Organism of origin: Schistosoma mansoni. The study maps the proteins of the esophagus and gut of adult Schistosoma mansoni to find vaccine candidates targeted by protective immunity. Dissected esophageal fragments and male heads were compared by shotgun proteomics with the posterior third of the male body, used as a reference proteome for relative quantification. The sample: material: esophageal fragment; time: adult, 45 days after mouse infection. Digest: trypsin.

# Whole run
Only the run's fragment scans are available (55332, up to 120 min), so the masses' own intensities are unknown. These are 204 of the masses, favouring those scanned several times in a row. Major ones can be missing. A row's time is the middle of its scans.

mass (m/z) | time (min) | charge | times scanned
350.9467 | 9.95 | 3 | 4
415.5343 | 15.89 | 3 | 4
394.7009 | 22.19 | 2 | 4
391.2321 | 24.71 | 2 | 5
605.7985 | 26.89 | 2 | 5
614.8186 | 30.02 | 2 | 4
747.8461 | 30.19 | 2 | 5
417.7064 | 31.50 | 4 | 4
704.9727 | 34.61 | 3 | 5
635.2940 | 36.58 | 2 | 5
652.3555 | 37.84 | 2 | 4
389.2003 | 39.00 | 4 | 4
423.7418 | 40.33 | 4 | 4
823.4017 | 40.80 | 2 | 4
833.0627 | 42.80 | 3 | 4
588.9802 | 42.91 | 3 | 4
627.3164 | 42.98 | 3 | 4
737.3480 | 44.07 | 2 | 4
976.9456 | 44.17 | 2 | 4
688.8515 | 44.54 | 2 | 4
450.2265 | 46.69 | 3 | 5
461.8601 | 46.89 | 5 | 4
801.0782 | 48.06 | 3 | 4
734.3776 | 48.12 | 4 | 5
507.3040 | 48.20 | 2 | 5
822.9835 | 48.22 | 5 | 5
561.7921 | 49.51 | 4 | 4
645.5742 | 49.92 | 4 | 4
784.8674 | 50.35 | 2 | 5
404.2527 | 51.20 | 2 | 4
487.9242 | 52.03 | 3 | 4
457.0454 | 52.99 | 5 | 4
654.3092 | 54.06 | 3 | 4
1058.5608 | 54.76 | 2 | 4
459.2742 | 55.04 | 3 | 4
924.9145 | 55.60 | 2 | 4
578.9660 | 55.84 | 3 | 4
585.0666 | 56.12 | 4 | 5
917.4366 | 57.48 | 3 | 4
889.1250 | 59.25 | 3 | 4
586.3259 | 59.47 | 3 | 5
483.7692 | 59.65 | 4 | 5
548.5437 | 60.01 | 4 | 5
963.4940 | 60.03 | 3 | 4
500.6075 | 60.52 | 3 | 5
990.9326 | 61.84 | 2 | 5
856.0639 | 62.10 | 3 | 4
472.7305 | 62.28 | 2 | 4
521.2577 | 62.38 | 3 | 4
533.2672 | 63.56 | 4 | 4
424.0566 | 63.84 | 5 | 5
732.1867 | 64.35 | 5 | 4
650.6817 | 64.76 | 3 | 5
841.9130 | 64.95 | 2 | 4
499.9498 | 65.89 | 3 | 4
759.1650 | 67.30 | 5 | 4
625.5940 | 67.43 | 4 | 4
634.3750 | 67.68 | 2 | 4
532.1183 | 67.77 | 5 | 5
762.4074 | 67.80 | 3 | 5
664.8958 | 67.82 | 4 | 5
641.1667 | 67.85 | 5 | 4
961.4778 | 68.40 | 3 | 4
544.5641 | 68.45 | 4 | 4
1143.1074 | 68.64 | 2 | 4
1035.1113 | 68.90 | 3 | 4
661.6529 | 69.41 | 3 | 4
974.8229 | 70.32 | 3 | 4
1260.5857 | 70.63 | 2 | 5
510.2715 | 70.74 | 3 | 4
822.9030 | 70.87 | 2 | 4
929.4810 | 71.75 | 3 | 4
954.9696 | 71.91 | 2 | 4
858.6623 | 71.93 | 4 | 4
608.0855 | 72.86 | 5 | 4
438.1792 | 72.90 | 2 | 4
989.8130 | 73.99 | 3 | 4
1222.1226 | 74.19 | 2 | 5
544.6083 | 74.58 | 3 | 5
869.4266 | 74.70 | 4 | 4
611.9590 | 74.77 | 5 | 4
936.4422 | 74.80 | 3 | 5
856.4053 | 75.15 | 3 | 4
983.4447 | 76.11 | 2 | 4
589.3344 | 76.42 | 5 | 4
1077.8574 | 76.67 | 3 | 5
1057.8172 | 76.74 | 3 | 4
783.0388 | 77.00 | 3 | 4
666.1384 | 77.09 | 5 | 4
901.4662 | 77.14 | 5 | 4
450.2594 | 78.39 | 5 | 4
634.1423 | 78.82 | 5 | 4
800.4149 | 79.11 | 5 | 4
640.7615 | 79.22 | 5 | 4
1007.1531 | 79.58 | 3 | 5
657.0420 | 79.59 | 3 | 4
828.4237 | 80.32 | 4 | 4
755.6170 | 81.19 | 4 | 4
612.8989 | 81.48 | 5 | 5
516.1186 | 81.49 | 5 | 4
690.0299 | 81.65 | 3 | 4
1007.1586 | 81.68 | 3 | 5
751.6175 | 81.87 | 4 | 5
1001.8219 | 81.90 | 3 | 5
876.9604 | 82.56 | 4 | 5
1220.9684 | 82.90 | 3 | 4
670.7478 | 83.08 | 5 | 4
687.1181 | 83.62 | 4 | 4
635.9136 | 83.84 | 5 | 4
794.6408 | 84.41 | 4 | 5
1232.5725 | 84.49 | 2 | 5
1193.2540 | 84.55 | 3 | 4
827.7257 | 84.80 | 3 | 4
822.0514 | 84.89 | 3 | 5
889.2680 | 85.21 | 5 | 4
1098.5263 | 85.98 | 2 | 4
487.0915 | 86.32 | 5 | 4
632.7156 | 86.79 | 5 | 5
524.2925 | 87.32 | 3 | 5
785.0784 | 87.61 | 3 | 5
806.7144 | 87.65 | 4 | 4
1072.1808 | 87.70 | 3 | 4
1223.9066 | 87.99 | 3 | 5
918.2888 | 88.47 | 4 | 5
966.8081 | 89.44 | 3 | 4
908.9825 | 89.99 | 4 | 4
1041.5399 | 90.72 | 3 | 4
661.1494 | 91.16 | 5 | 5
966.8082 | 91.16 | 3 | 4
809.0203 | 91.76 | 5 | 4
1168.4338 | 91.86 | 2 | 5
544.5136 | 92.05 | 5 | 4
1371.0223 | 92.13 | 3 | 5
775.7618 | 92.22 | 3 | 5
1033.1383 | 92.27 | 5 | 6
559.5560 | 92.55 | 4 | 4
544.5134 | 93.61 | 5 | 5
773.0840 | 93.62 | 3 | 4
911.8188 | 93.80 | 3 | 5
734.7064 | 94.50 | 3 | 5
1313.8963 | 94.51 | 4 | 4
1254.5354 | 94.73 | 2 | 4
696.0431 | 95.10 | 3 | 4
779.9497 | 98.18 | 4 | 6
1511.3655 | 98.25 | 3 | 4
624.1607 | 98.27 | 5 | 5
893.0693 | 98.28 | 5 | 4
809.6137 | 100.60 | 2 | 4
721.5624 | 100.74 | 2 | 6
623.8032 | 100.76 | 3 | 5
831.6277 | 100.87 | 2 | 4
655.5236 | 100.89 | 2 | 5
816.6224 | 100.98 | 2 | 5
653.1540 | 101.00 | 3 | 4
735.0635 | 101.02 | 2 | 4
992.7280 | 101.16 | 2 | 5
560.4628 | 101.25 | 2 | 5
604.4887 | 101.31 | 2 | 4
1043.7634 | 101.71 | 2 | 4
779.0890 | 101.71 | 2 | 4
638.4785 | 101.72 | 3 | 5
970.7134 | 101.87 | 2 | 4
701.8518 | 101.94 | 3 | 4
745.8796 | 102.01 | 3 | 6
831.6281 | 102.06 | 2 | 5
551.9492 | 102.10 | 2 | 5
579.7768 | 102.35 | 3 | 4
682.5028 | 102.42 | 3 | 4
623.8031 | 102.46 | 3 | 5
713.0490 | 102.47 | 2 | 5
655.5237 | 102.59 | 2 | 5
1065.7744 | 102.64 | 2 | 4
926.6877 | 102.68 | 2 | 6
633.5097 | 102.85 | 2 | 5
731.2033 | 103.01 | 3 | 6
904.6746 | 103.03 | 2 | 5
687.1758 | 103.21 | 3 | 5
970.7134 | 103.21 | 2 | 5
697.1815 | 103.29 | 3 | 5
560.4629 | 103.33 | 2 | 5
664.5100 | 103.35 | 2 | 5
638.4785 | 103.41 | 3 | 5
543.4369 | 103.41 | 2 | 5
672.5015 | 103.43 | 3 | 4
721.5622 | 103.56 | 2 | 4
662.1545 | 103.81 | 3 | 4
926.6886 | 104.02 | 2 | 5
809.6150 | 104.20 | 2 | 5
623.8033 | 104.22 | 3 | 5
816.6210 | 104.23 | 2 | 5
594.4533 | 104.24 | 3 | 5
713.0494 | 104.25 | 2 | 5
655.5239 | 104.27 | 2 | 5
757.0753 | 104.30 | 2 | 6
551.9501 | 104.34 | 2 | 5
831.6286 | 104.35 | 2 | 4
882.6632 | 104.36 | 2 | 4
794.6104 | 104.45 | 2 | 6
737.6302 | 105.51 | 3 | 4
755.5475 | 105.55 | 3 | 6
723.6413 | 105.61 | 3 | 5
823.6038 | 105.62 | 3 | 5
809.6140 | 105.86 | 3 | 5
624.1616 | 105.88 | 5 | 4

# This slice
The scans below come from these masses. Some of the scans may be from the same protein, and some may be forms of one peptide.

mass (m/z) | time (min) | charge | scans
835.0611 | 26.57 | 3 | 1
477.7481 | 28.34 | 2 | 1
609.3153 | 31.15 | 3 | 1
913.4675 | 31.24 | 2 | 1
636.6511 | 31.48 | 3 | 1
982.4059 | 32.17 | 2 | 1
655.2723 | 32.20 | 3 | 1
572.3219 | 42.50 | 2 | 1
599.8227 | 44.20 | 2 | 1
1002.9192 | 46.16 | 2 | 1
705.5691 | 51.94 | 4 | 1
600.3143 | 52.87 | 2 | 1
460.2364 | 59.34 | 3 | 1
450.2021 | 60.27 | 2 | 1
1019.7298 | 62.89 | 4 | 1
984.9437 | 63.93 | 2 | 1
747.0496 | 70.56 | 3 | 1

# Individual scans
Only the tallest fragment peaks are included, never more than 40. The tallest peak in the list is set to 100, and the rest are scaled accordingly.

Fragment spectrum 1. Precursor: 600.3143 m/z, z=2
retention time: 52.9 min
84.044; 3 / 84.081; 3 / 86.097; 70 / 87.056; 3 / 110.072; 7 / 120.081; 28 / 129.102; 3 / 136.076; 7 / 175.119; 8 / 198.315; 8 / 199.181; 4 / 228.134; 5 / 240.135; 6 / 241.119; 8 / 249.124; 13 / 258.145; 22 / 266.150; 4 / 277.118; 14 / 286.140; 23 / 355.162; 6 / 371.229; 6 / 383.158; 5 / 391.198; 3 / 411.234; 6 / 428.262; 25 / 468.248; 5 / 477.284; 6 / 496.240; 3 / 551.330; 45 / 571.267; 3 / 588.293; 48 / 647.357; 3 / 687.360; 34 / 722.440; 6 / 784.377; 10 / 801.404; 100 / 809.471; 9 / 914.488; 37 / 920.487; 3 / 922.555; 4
Interpretation: N(deam)GLINVC(cam)PVGR (fairly high)
Ion assignments: 86.097 L/I immonium, 87.056 N immonium, 175.119 y1, 228.134 int(IN), 258.145 a3, 286.140 b3, 411.234 y4-NH3, 428.262 y4, 496.240 b5-NH3, 571.267 y5-NH3, 588.293 y5, 687.360 y6, 784.377 y7-NH3, 801.404 y7, 914.488 y8

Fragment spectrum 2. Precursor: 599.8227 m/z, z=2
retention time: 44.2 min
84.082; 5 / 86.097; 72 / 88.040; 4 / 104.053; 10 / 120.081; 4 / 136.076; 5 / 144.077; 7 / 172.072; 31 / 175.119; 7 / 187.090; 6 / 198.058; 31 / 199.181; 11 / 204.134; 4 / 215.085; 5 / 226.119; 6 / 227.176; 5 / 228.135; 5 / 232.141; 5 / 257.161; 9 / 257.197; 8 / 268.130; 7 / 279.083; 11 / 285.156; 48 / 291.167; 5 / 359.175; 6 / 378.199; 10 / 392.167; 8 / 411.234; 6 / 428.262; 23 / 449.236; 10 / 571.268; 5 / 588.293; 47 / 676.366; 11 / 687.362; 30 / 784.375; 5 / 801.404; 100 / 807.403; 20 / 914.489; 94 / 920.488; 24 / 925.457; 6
Against scan 1, the neutral mass is about 0.98 Da lighter. The peaks in common include that scan's y1, y4, y5, y6, y7 and y8. Moved by the same mass: scan 1's b3 to 285.156.
Interpretation: NGLINVC(cam)PVGR (high)
Ion assignments: 86.097 L/I immonium, 144.077 a2, 172.072 b2, 175.119 y1, 199.181 int(LI-CO), 227.176 int(LI), 228.135 int(IN), 232.141 y2, 257.161 a3, 268.130 b3-NH3, 285.156 b3, 411.234 y4-NH3, 428.262 y4, 449.236 y8-NH3++, 571.268 y5-NH3, 588.293 y5, 687.362 y6, 784.375 y7-NH3, 801.404 y7, 914.489 y8

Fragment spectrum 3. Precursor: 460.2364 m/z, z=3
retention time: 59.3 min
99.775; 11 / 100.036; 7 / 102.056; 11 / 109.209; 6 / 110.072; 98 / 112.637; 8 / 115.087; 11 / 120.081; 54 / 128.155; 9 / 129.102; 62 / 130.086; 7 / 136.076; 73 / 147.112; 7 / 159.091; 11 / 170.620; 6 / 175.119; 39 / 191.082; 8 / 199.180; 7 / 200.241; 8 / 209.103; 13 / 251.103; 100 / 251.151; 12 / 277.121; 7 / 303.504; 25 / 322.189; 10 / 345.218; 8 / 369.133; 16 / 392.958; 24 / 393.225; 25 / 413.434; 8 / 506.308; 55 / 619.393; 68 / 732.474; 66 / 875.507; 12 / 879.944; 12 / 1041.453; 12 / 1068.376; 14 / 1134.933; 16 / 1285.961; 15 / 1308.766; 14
Interpretation: DYC(cam)AHLLLAFR (high)
Ion assignments: 110.072 H immonium, 120.081 F immonium, 136.076 Y immonium, 175.119 y1, 209.103 int(AH), 251.103 a2, 251.151 int(HL), 322.189 y2, 369.133 int(C(cam)AH), 393.225 y3, 506.308 y4, 619.393 y5, 732.474 y6

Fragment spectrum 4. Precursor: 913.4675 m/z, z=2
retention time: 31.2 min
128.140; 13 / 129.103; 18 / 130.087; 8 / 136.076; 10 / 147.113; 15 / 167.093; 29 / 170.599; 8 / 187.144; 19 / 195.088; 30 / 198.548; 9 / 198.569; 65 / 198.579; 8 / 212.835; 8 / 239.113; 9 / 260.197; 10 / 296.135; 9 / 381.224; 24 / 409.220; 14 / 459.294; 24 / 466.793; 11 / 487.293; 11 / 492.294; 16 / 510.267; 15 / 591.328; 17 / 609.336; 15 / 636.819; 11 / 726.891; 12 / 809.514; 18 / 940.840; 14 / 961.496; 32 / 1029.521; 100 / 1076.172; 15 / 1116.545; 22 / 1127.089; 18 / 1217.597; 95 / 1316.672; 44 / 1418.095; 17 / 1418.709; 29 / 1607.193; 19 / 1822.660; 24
Interpretation: TIGHTVTSPENTEAQLK (high)
Ion assignments: 129.103 y1-H2O, 130.087 y1-NH3, 147.113 y1, 167.093 int(GH-CO), 187.144 a2, 195.088 int(GH), 239.113 int(HT), 260.197 y2, 296.135 int(GHT), 381.224 a4, 409.220 b4, 459.294 y4, 510.267 b5, 591.328 b6-H2O, 609.336 b6, 1029.521 y9, 1116.545 y10, 1217.597 y11, 1316.672 y12

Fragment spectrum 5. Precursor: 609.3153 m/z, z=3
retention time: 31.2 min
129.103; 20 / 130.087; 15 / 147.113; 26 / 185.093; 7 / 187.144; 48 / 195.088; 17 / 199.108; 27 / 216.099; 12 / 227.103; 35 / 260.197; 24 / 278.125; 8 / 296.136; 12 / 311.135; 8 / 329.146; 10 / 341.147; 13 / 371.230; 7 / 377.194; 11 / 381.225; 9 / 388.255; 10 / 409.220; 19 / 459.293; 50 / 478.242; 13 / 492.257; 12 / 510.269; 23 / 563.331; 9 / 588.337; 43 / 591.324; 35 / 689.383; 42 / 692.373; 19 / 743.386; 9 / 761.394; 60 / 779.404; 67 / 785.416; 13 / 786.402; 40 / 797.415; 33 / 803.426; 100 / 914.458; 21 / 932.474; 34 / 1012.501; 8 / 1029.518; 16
Same neutral mass as scan 4, at another charge and at about the same time. Recurring here: scan 4's b4, b5, y1, y2, y4 and y9.
Interpretation: TIGHTVTSPENTEAQLK (high)
Ion assignments: 129.103 y1-H2O, 130.087 y1-NH3, 147.113 y1, 185.093 int(SP), 187.144 a2, 195.088 int(GH), 199.108 int(PE-CO), 216.099 int(NT), 227.103 int(PE), 260.197 y2, 278.125 int(GHT-H2O), 296.136 int(GHT), 311.135 int(EAQ-H2O), 329.146 int(EAQ), 341.147 int(PEN), 371.230 y3-NH3, 381.225 a4, 388.255 y3, 409.220 b4, 459.293 y4, 492.257 b5-H2O, 510.269 b5, 588.337 y5, 591.324 b6-H2O, 689.383 y6, 692.373 b7-H2O, 779.404 b8-H2O, 785.416 y7-H2O, 786.402 y7-NH3, 797.415 b8, 803.426 y7, 914.458 y8-H2O, 932.474 y8, 1012.501 y9-NH3, 1029.518 y9

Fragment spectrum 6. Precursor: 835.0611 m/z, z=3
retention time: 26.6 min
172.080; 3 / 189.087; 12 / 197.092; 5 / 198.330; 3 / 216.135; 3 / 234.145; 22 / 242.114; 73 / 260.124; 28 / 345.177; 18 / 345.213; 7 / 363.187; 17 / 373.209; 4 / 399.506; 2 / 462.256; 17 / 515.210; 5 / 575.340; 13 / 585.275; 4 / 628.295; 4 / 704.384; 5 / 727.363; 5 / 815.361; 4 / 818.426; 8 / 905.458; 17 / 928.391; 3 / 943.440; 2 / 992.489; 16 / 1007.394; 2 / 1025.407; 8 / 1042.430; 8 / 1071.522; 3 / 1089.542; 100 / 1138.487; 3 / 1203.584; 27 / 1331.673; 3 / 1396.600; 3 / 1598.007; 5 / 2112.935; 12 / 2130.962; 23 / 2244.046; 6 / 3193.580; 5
Interpretation: STAINDNNNNNKNPSSNELVESK (high)
Ion assignments: 189.087 b2, 216.135 y2-H2O, 234.145 y2, 242.114 b3-H2O, 260.124 b3, 345.177 y3-H2O, 345.213 a4, 363.187 y3, 373.209 b4, 462.256 y4, 515.210 int(PSSNE), 575.340 y5, 628.295 int(PSSNEL), 704.384 y6, 818.426 y7, 905.458 y8, 992.489 y9, 1071.522 y10-H2O, 1089.542 y10, 1203.584 y11, 1331.673 y12, 2130.962 y19, 2244.046 y20

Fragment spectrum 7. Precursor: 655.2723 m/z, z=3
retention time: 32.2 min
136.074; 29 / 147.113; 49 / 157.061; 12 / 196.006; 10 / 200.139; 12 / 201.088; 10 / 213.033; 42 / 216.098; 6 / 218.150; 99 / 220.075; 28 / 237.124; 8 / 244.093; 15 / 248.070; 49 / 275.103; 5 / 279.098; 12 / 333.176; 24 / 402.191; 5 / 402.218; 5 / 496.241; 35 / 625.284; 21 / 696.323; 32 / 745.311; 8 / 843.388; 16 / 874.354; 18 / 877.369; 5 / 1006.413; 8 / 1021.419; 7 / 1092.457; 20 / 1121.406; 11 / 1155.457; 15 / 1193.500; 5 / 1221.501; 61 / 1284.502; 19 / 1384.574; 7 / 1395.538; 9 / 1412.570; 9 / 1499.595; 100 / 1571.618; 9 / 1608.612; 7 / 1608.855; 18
Interpretation: SC(cam)SQEERDEFAEYDAK (high)
Ion assignments: 136.074 Y immonium, 147.113 y1, 200.139 y2-H2O, 201.088 int(AE), 216.098 int(SQ), 218.150 y2, 220.075 a2, 248.070 b2, 279.098 int(YD), 333.176 y3, 496.241 y4, 625.284 y5, 696.323 y6, 843.388 y7

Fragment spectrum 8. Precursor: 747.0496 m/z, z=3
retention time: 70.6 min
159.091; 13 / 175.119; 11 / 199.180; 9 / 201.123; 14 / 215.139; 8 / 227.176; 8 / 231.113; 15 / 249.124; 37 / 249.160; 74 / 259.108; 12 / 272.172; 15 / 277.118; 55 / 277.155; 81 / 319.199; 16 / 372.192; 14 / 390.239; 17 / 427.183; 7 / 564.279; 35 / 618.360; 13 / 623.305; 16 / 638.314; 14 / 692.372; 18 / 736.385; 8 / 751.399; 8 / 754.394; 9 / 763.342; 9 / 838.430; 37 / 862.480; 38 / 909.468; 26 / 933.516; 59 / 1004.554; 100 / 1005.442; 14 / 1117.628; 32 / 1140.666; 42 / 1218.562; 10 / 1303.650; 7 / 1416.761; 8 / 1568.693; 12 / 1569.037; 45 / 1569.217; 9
Interpretation: EFILTEEEMIAAGLKPYER (fairly high)
Ion assignments: 175.119 y1, 199.180 int(IL-CO), 215.139 int(LT), 227.176 int(IL), 249.124 a2, 259.108 b2-H2O, 277.118 b2, 372.192 b3-H2O, 564.279 y4, 692.372 y5, 838.430 b15++, 862.480 y7, 933.516 y8, 1004.554 y9, 1117.628 y10

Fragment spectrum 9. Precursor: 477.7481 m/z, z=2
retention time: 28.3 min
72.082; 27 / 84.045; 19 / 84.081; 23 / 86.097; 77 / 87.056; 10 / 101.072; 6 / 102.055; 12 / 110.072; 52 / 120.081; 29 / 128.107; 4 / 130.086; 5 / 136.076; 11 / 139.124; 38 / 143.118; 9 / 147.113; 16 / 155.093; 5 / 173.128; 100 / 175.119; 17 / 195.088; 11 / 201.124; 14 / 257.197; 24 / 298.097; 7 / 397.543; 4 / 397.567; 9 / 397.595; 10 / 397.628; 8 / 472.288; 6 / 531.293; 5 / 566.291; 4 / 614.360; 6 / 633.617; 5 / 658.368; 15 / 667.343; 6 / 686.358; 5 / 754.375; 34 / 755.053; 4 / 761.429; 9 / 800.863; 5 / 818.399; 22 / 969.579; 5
Interpretation: SISTNSFAK (high)
Ion assignments: 84.081 K-NH3 immonium, 86.097 L/I immonium, 87.056 N immonium, 120.081 F immonium, 130.086 y1-NH3, 147.113 y1, 173.128 a2, 201.124 b2, 566.291 y5, 667.343 y6, 754.375 y7

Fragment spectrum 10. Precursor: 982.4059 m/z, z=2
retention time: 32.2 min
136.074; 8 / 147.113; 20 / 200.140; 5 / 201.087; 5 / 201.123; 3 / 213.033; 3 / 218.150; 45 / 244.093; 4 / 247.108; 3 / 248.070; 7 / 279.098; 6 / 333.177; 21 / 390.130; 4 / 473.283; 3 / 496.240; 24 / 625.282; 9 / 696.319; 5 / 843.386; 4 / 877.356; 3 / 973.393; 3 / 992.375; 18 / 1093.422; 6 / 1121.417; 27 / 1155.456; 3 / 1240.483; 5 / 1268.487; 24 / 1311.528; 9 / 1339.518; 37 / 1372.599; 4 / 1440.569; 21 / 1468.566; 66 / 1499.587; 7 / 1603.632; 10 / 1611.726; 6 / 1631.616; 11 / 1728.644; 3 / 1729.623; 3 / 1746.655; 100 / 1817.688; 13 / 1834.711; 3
The same neutral mass as scan 7, in a different charge state and at about the same time. The peaks in common include scan 7's b2, y1, y2, y3, y4, y5, y6 and y7.
Interpretation: SC(cam)SQEERDEFAEYDAK (high)
Ion assignments: 136.074 Y immonium, 147.113 y1, 200.140 y2-H2O, 201.087 int(AE), 201.123 y2-NH3, 218.150 y2, 248.070 b2, 279.098 int(YD), 333.177 y3, 496.240 y4, 625.282 y5, 696.319 y6, 843.386 y7, 973.393 precursor-H2O++, 992.375 b8, 1093.422 a9, 1121.417 b9, 1240.483 a10, 1268.487 b10, 1311.528 a11, 1339.518 b11, 1372.599 y11, 1440.569 a12, 1468.566 b12, 1603.632 a13, 1631.616 b13, 1728.644 b14-H2O, 1729.623 b14-NH3, 1746.655 b14, 1817.688 b15

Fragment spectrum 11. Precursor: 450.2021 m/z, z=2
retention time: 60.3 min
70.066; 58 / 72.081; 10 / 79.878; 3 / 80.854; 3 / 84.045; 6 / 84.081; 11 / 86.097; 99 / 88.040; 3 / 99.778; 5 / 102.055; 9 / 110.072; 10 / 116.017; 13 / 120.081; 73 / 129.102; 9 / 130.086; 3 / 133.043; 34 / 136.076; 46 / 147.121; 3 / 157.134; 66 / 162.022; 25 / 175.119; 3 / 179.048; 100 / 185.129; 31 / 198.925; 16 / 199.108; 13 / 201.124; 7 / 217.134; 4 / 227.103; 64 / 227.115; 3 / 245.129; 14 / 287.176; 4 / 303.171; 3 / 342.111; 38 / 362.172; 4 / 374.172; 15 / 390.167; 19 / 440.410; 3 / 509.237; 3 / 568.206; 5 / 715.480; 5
Interpretation: ALFPEYC(cam) (fairly high)
Ion assignments: 70.066 P immonium, 84.045 E-H2O immonium, 86.097 L/I immonium, 102.055 E immonium, 120.081 F immonium, 133.043 C(cam) immonium, 136.076 Y immonium, 157.134 a2, 179.048 y1, 185.129 b2, 199.108 int(PE-CO), 217.134 int(FP-CO), 227.103 int(PE), 245.129 int(FP), 342.111 y2, 374.172 int(FPE), 390.167 int(PEY), 568.206 y4

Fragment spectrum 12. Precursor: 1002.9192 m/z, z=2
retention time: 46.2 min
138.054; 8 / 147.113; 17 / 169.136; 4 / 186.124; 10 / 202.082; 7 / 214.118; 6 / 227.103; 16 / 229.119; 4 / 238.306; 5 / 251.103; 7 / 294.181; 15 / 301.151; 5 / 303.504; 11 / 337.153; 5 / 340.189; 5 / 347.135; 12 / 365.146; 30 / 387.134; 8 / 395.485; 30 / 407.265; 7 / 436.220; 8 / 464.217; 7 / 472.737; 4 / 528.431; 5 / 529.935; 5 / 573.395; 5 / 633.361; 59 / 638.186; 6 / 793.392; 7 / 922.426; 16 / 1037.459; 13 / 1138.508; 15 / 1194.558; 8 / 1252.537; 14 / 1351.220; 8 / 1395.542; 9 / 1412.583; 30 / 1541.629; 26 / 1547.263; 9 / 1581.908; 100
Interpretation: YSNVEC(cam)NTDEC(cam)PELFK (high)
Ion assignments: 147.113 y1, 186.124 int(NV-CO), 202.082 int(SN), 214.118 int(NV), 227.103 int(PE), 229.119 int(VE), 251.103 b2, 294.181 y2, 301.151 int(SNV), 337.153 a3, 340.189 int(PEL), 347.135 b3-H2O, 365.146 b3, 387.134 int(EC(cam)P), 407.265 y3, 436.220 a4, 464.217 b4, 633.361 y5, 793.392 y6, 922.426 y7, 1037.459 y8, 1138.508 y9, 1412.583 y11, 1541.629 y12

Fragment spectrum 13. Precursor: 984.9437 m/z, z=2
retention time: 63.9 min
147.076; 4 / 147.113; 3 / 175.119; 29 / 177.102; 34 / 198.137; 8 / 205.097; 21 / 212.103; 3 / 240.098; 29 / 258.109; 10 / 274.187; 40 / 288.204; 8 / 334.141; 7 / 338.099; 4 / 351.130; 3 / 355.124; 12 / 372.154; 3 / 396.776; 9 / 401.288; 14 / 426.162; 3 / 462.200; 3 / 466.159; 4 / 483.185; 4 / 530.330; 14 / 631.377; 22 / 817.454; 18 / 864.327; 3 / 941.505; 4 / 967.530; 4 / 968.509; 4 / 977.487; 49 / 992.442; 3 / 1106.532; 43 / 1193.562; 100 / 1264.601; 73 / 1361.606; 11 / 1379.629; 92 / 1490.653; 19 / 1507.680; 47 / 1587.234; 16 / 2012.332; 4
Interpretation: GFEQQDASEC(cam)WTELIR (high)
Ion assignments: 175.119 y1, 177.102 a2, 205.097 b2, 240.098 int(EQ-H2O), 258.109 int(EQ), 288.204 y2, 334.141 b3, 372.154 int(QQD), 401.288 y3, 462.200 b4, 530.330 y4, 631.377 y5, 817.454 y6, 977.487 y7, 1106.532 y8, 1193.562 y9, 1264.601 y10, 1361.606 y11-H2O, 1379.629 y11, 1490.653 y12-NH3, 1507.680 y12

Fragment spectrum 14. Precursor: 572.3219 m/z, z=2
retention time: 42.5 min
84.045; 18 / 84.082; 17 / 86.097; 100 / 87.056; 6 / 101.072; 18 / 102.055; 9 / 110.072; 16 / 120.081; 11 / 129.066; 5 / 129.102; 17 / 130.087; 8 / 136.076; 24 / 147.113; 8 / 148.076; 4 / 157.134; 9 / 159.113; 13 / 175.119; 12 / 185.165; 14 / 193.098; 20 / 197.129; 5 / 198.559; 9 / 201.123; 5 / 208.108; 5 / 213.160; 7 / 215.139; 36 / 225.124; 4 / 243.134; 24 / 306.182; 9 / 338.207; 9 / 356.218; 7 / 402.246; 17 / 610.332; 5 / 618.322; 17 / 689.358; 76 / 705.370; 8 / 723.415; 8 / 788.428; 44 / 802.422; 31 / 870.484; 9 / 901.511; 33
Interpretation: EILVATDVAGR (high)
Ion assignments: 84.045 E-H2O immonium, 86.097 L/I immonium, 101.072 int(AG-CO), 102.055 a1, 129.066 int(AG), 175.119 y1, 185.165 int(LV-CO), 213.160 int(LV), 215.139 a2, 225.124 b2-H2O, 243.134 b2, 338.207 b3-H2O, 356.218 b3, 402.246 y4, 618.322 y6, 689.358 y7, 788.428 y8, 901.511 y9

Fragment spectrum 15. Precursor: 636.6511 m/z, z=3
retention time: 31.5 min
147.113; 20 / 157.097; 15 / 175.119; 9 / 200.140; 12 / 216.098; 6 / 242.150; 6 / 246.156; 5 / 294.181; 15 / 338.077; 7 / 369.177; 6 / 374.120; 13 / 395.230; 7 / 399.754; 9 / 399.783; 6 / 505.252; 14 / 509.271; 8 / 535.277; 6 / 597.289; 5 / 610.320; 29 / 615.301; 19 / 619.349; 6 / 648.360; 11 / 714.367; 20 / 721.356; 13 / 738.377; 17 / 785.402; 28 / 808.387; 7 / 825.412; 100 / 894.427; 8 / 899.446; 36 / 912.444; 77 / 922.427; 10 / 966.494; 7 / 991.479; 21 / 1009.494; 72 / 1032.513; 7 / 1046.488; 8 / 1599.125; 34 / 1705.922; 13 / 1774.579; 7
Interpretation: LKEDEVANPSSQTNTFK (high)
Ion assignments: 147.113 y1, 216.098 int(SQ), 294.181 y2, 374.120 int(EDE), 395.230 y3, 505.252 y9++, 509.271 y4, 597.289 b5-H2O, 610.320 y5, 615.301 b5, 714.367 b6, 721.356 y6-NH3, 738.377 y6, 785.402 b7, 808.387 y7-NH3, 825.412 y7, 894.427 y8-H2O, 899.446 b8, 912.444 y8, 991.479 y9-H2O, 1009.494 y9

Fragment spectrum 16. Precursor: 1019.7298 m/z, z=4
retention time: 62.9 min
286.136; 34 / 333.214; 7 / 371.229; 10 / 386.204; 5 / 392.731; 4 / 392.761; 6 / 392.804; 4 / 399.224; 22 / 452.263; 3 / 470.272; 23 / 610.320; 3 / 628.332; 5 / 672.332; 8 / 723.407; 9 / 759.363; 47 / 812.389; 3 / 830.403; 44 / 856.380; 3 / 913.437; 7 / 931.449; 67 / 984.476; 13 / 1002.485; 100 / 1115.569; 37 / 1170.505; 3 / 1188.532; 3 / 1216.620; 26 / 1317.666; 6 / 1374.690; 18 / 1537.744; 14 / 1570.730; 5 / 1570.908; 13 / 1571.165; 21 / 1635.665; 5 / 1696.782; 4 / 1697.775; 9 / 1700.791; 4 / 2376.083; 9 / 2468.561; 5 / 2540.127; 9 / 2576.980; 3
Interpretation: (ac)-VSGIQTIDTNHEDMIHDAQLDYYGTTLATASSDHSVK (fairly high)
Ion assignments: 286.136 b3, 333.214 y3, 371.229 a4, 386.204 int(SGIQ), 399.224 b4, 452.263 y4-H2O, 470.272 y4, 610.320 b6-H2O, 628.332 b6, 672.332 y6, 723.407 b7-H2O, 759.363 y7, 812.389 y8-H2O, 830.403 y8, 913.437 y9-H2O, 931.449 y9, 984.476 y10-H2O, 1002.485 y10, 1115.569 y11, 1188.532 b21++, 1216.620 y12, 1317.666 y13, 1374.690 y14, 1537.744 y15, 1696.782 b15, 2376.083 b21

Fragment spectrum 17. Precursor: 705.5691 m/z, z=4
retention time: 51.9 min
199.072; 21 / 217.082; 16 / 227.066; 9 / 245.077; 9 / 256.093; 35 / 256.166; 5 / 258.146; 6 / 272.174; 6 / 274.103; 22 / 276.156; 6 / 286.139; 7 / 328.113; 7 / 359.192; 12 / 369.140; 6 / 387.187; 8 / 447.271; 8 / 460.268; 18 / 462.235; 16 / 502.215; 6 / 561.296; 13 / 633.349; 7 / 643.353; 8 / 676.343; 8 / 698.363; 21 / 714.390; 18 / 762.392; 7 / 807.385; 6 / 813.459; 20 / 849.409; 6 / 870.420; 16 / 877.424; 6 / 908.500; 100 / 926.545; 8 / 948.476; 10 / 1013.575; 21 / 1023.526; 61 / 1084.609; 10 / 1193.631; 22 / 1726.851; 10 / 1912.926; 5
Interpretation: EDTSSGNSEWIEETRLDGHTDWVR (fairly high)
Ion assignments: 217.082 a2, 227.066 b2-H2O, 245.077 b2, 328.113 b3-H2O, 460.268 y3, 676.343 y5, 807.385 y13++, 870.420 y7, 1726.851 y14, 1912.926 y15

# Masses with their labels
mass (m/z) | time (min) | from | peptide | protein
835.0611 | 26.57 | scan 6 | STAINDNNNNNKNPSSNELVESK | Protein SEC13 homolog (A0A5K4F2P8)
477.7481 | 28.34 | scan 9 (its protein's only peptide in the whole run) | SISTNSFAK | Palmitoyl-protein thioesterase 1 (A0A3Q0KNM1) (rests on one peptide)
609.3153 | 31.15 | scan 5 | TIGHTVTSPENTEAQLK | Phosphomannomutase (G4VLR0)
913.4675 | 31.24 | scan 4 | TIGHTVTSPENTEAQLK | Phosphomannomutase (G4VLR0)
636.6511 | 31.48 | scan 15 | LKEDEVANPSSQTNTFK | Ubiquitin carboxyl-terminal hydrolase (A0A3Q0KII8)
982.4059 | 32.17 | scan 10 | SC(cam)SQEERDEFAEYDAK | Phosphomannomutase (G4VLR0)
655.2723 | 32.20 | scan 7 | SC(cam)SQEERDEFAEYDAK | Phosphomannomutase (G4VLR0)
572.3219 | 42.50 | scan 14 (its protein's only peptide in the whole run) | EILVATDVAGR | Probable ATP-dependent RNA helicase DDX23 (G4V9R1) (rests on one peptide)
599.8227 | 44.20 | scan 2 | NGLINVC(cam)PVGR | Phosphomannomutase (G4VLR0)
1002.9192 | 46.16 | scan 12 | YSNVEC(cam)NTDEC(cam)PELFK | Ubiquitin carboxyl-terminal hydrolase (A0A3Q0KII8)
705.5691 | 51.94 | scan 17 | EDTSSGNSEWIEETRLDGHTDWVR | Protein SEC13 homolog (A0A5K4F2P8)
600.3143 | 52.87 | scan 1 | N(deam)GLINVC(cam)PVGR | Phosphomannomutase (G4VLR0)
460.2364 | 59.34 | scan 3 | DYC(cam)AHLLLAFR | NADH dehydrogenase [ubiquinone] 1 beta subcomplex subunit 7 (G4LVB0)
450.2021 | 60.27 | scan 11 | ALFPEYC(cam) | Phosphomannomutase (G4VLR0)
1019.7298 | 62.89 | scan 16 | (ac)-VSGIQTIDTNHEDMIHDAQLDYYGTTLATASSDHSVK | Protein SEC13 homolog (A0A5K4F2P8)
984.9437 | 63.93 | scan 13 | GFEQQDASEC(cam)WTELIR | Ubiquitin carboxyl-terminal hydrolase (A0A3Q0KII8)
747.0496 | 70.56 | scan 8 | EFILTEEEMIAAGLKPYER | NADH dehydrogenase [ubiquinone] 1 beta subcomplex subunit 7 (G4LVB0)

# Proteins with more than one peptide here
- Scans 1, 2, 4, 5, 7, 10 and 11: 4 peptides of Phosphomannomutase (G4VLR0). These scans cover residues 122-148 and 222-245 of its 245 residues.
- Scans 3 and 8: 2 peptides of NADH dehydrogenase [ubiquinone] 1 beta subcomplex subunit 7 (G4LVB0). These scans cover residues 37-66 of its 116 residues.
- Scans 6, 16 and 17: 3 peptides of Protein SEC13 homolog (A0A5K4F2P8). These scans cover residues 2-38, 202-225 and 271-293 of its 384 residues.
- Scans 12, 13 and 15: 3 peptides of Ubiquitin carboxyl-terminal hydrolase (A0A3Q0KII8). These scans cover residues 15-30, 206-221 and 384-400 of its 513 residues.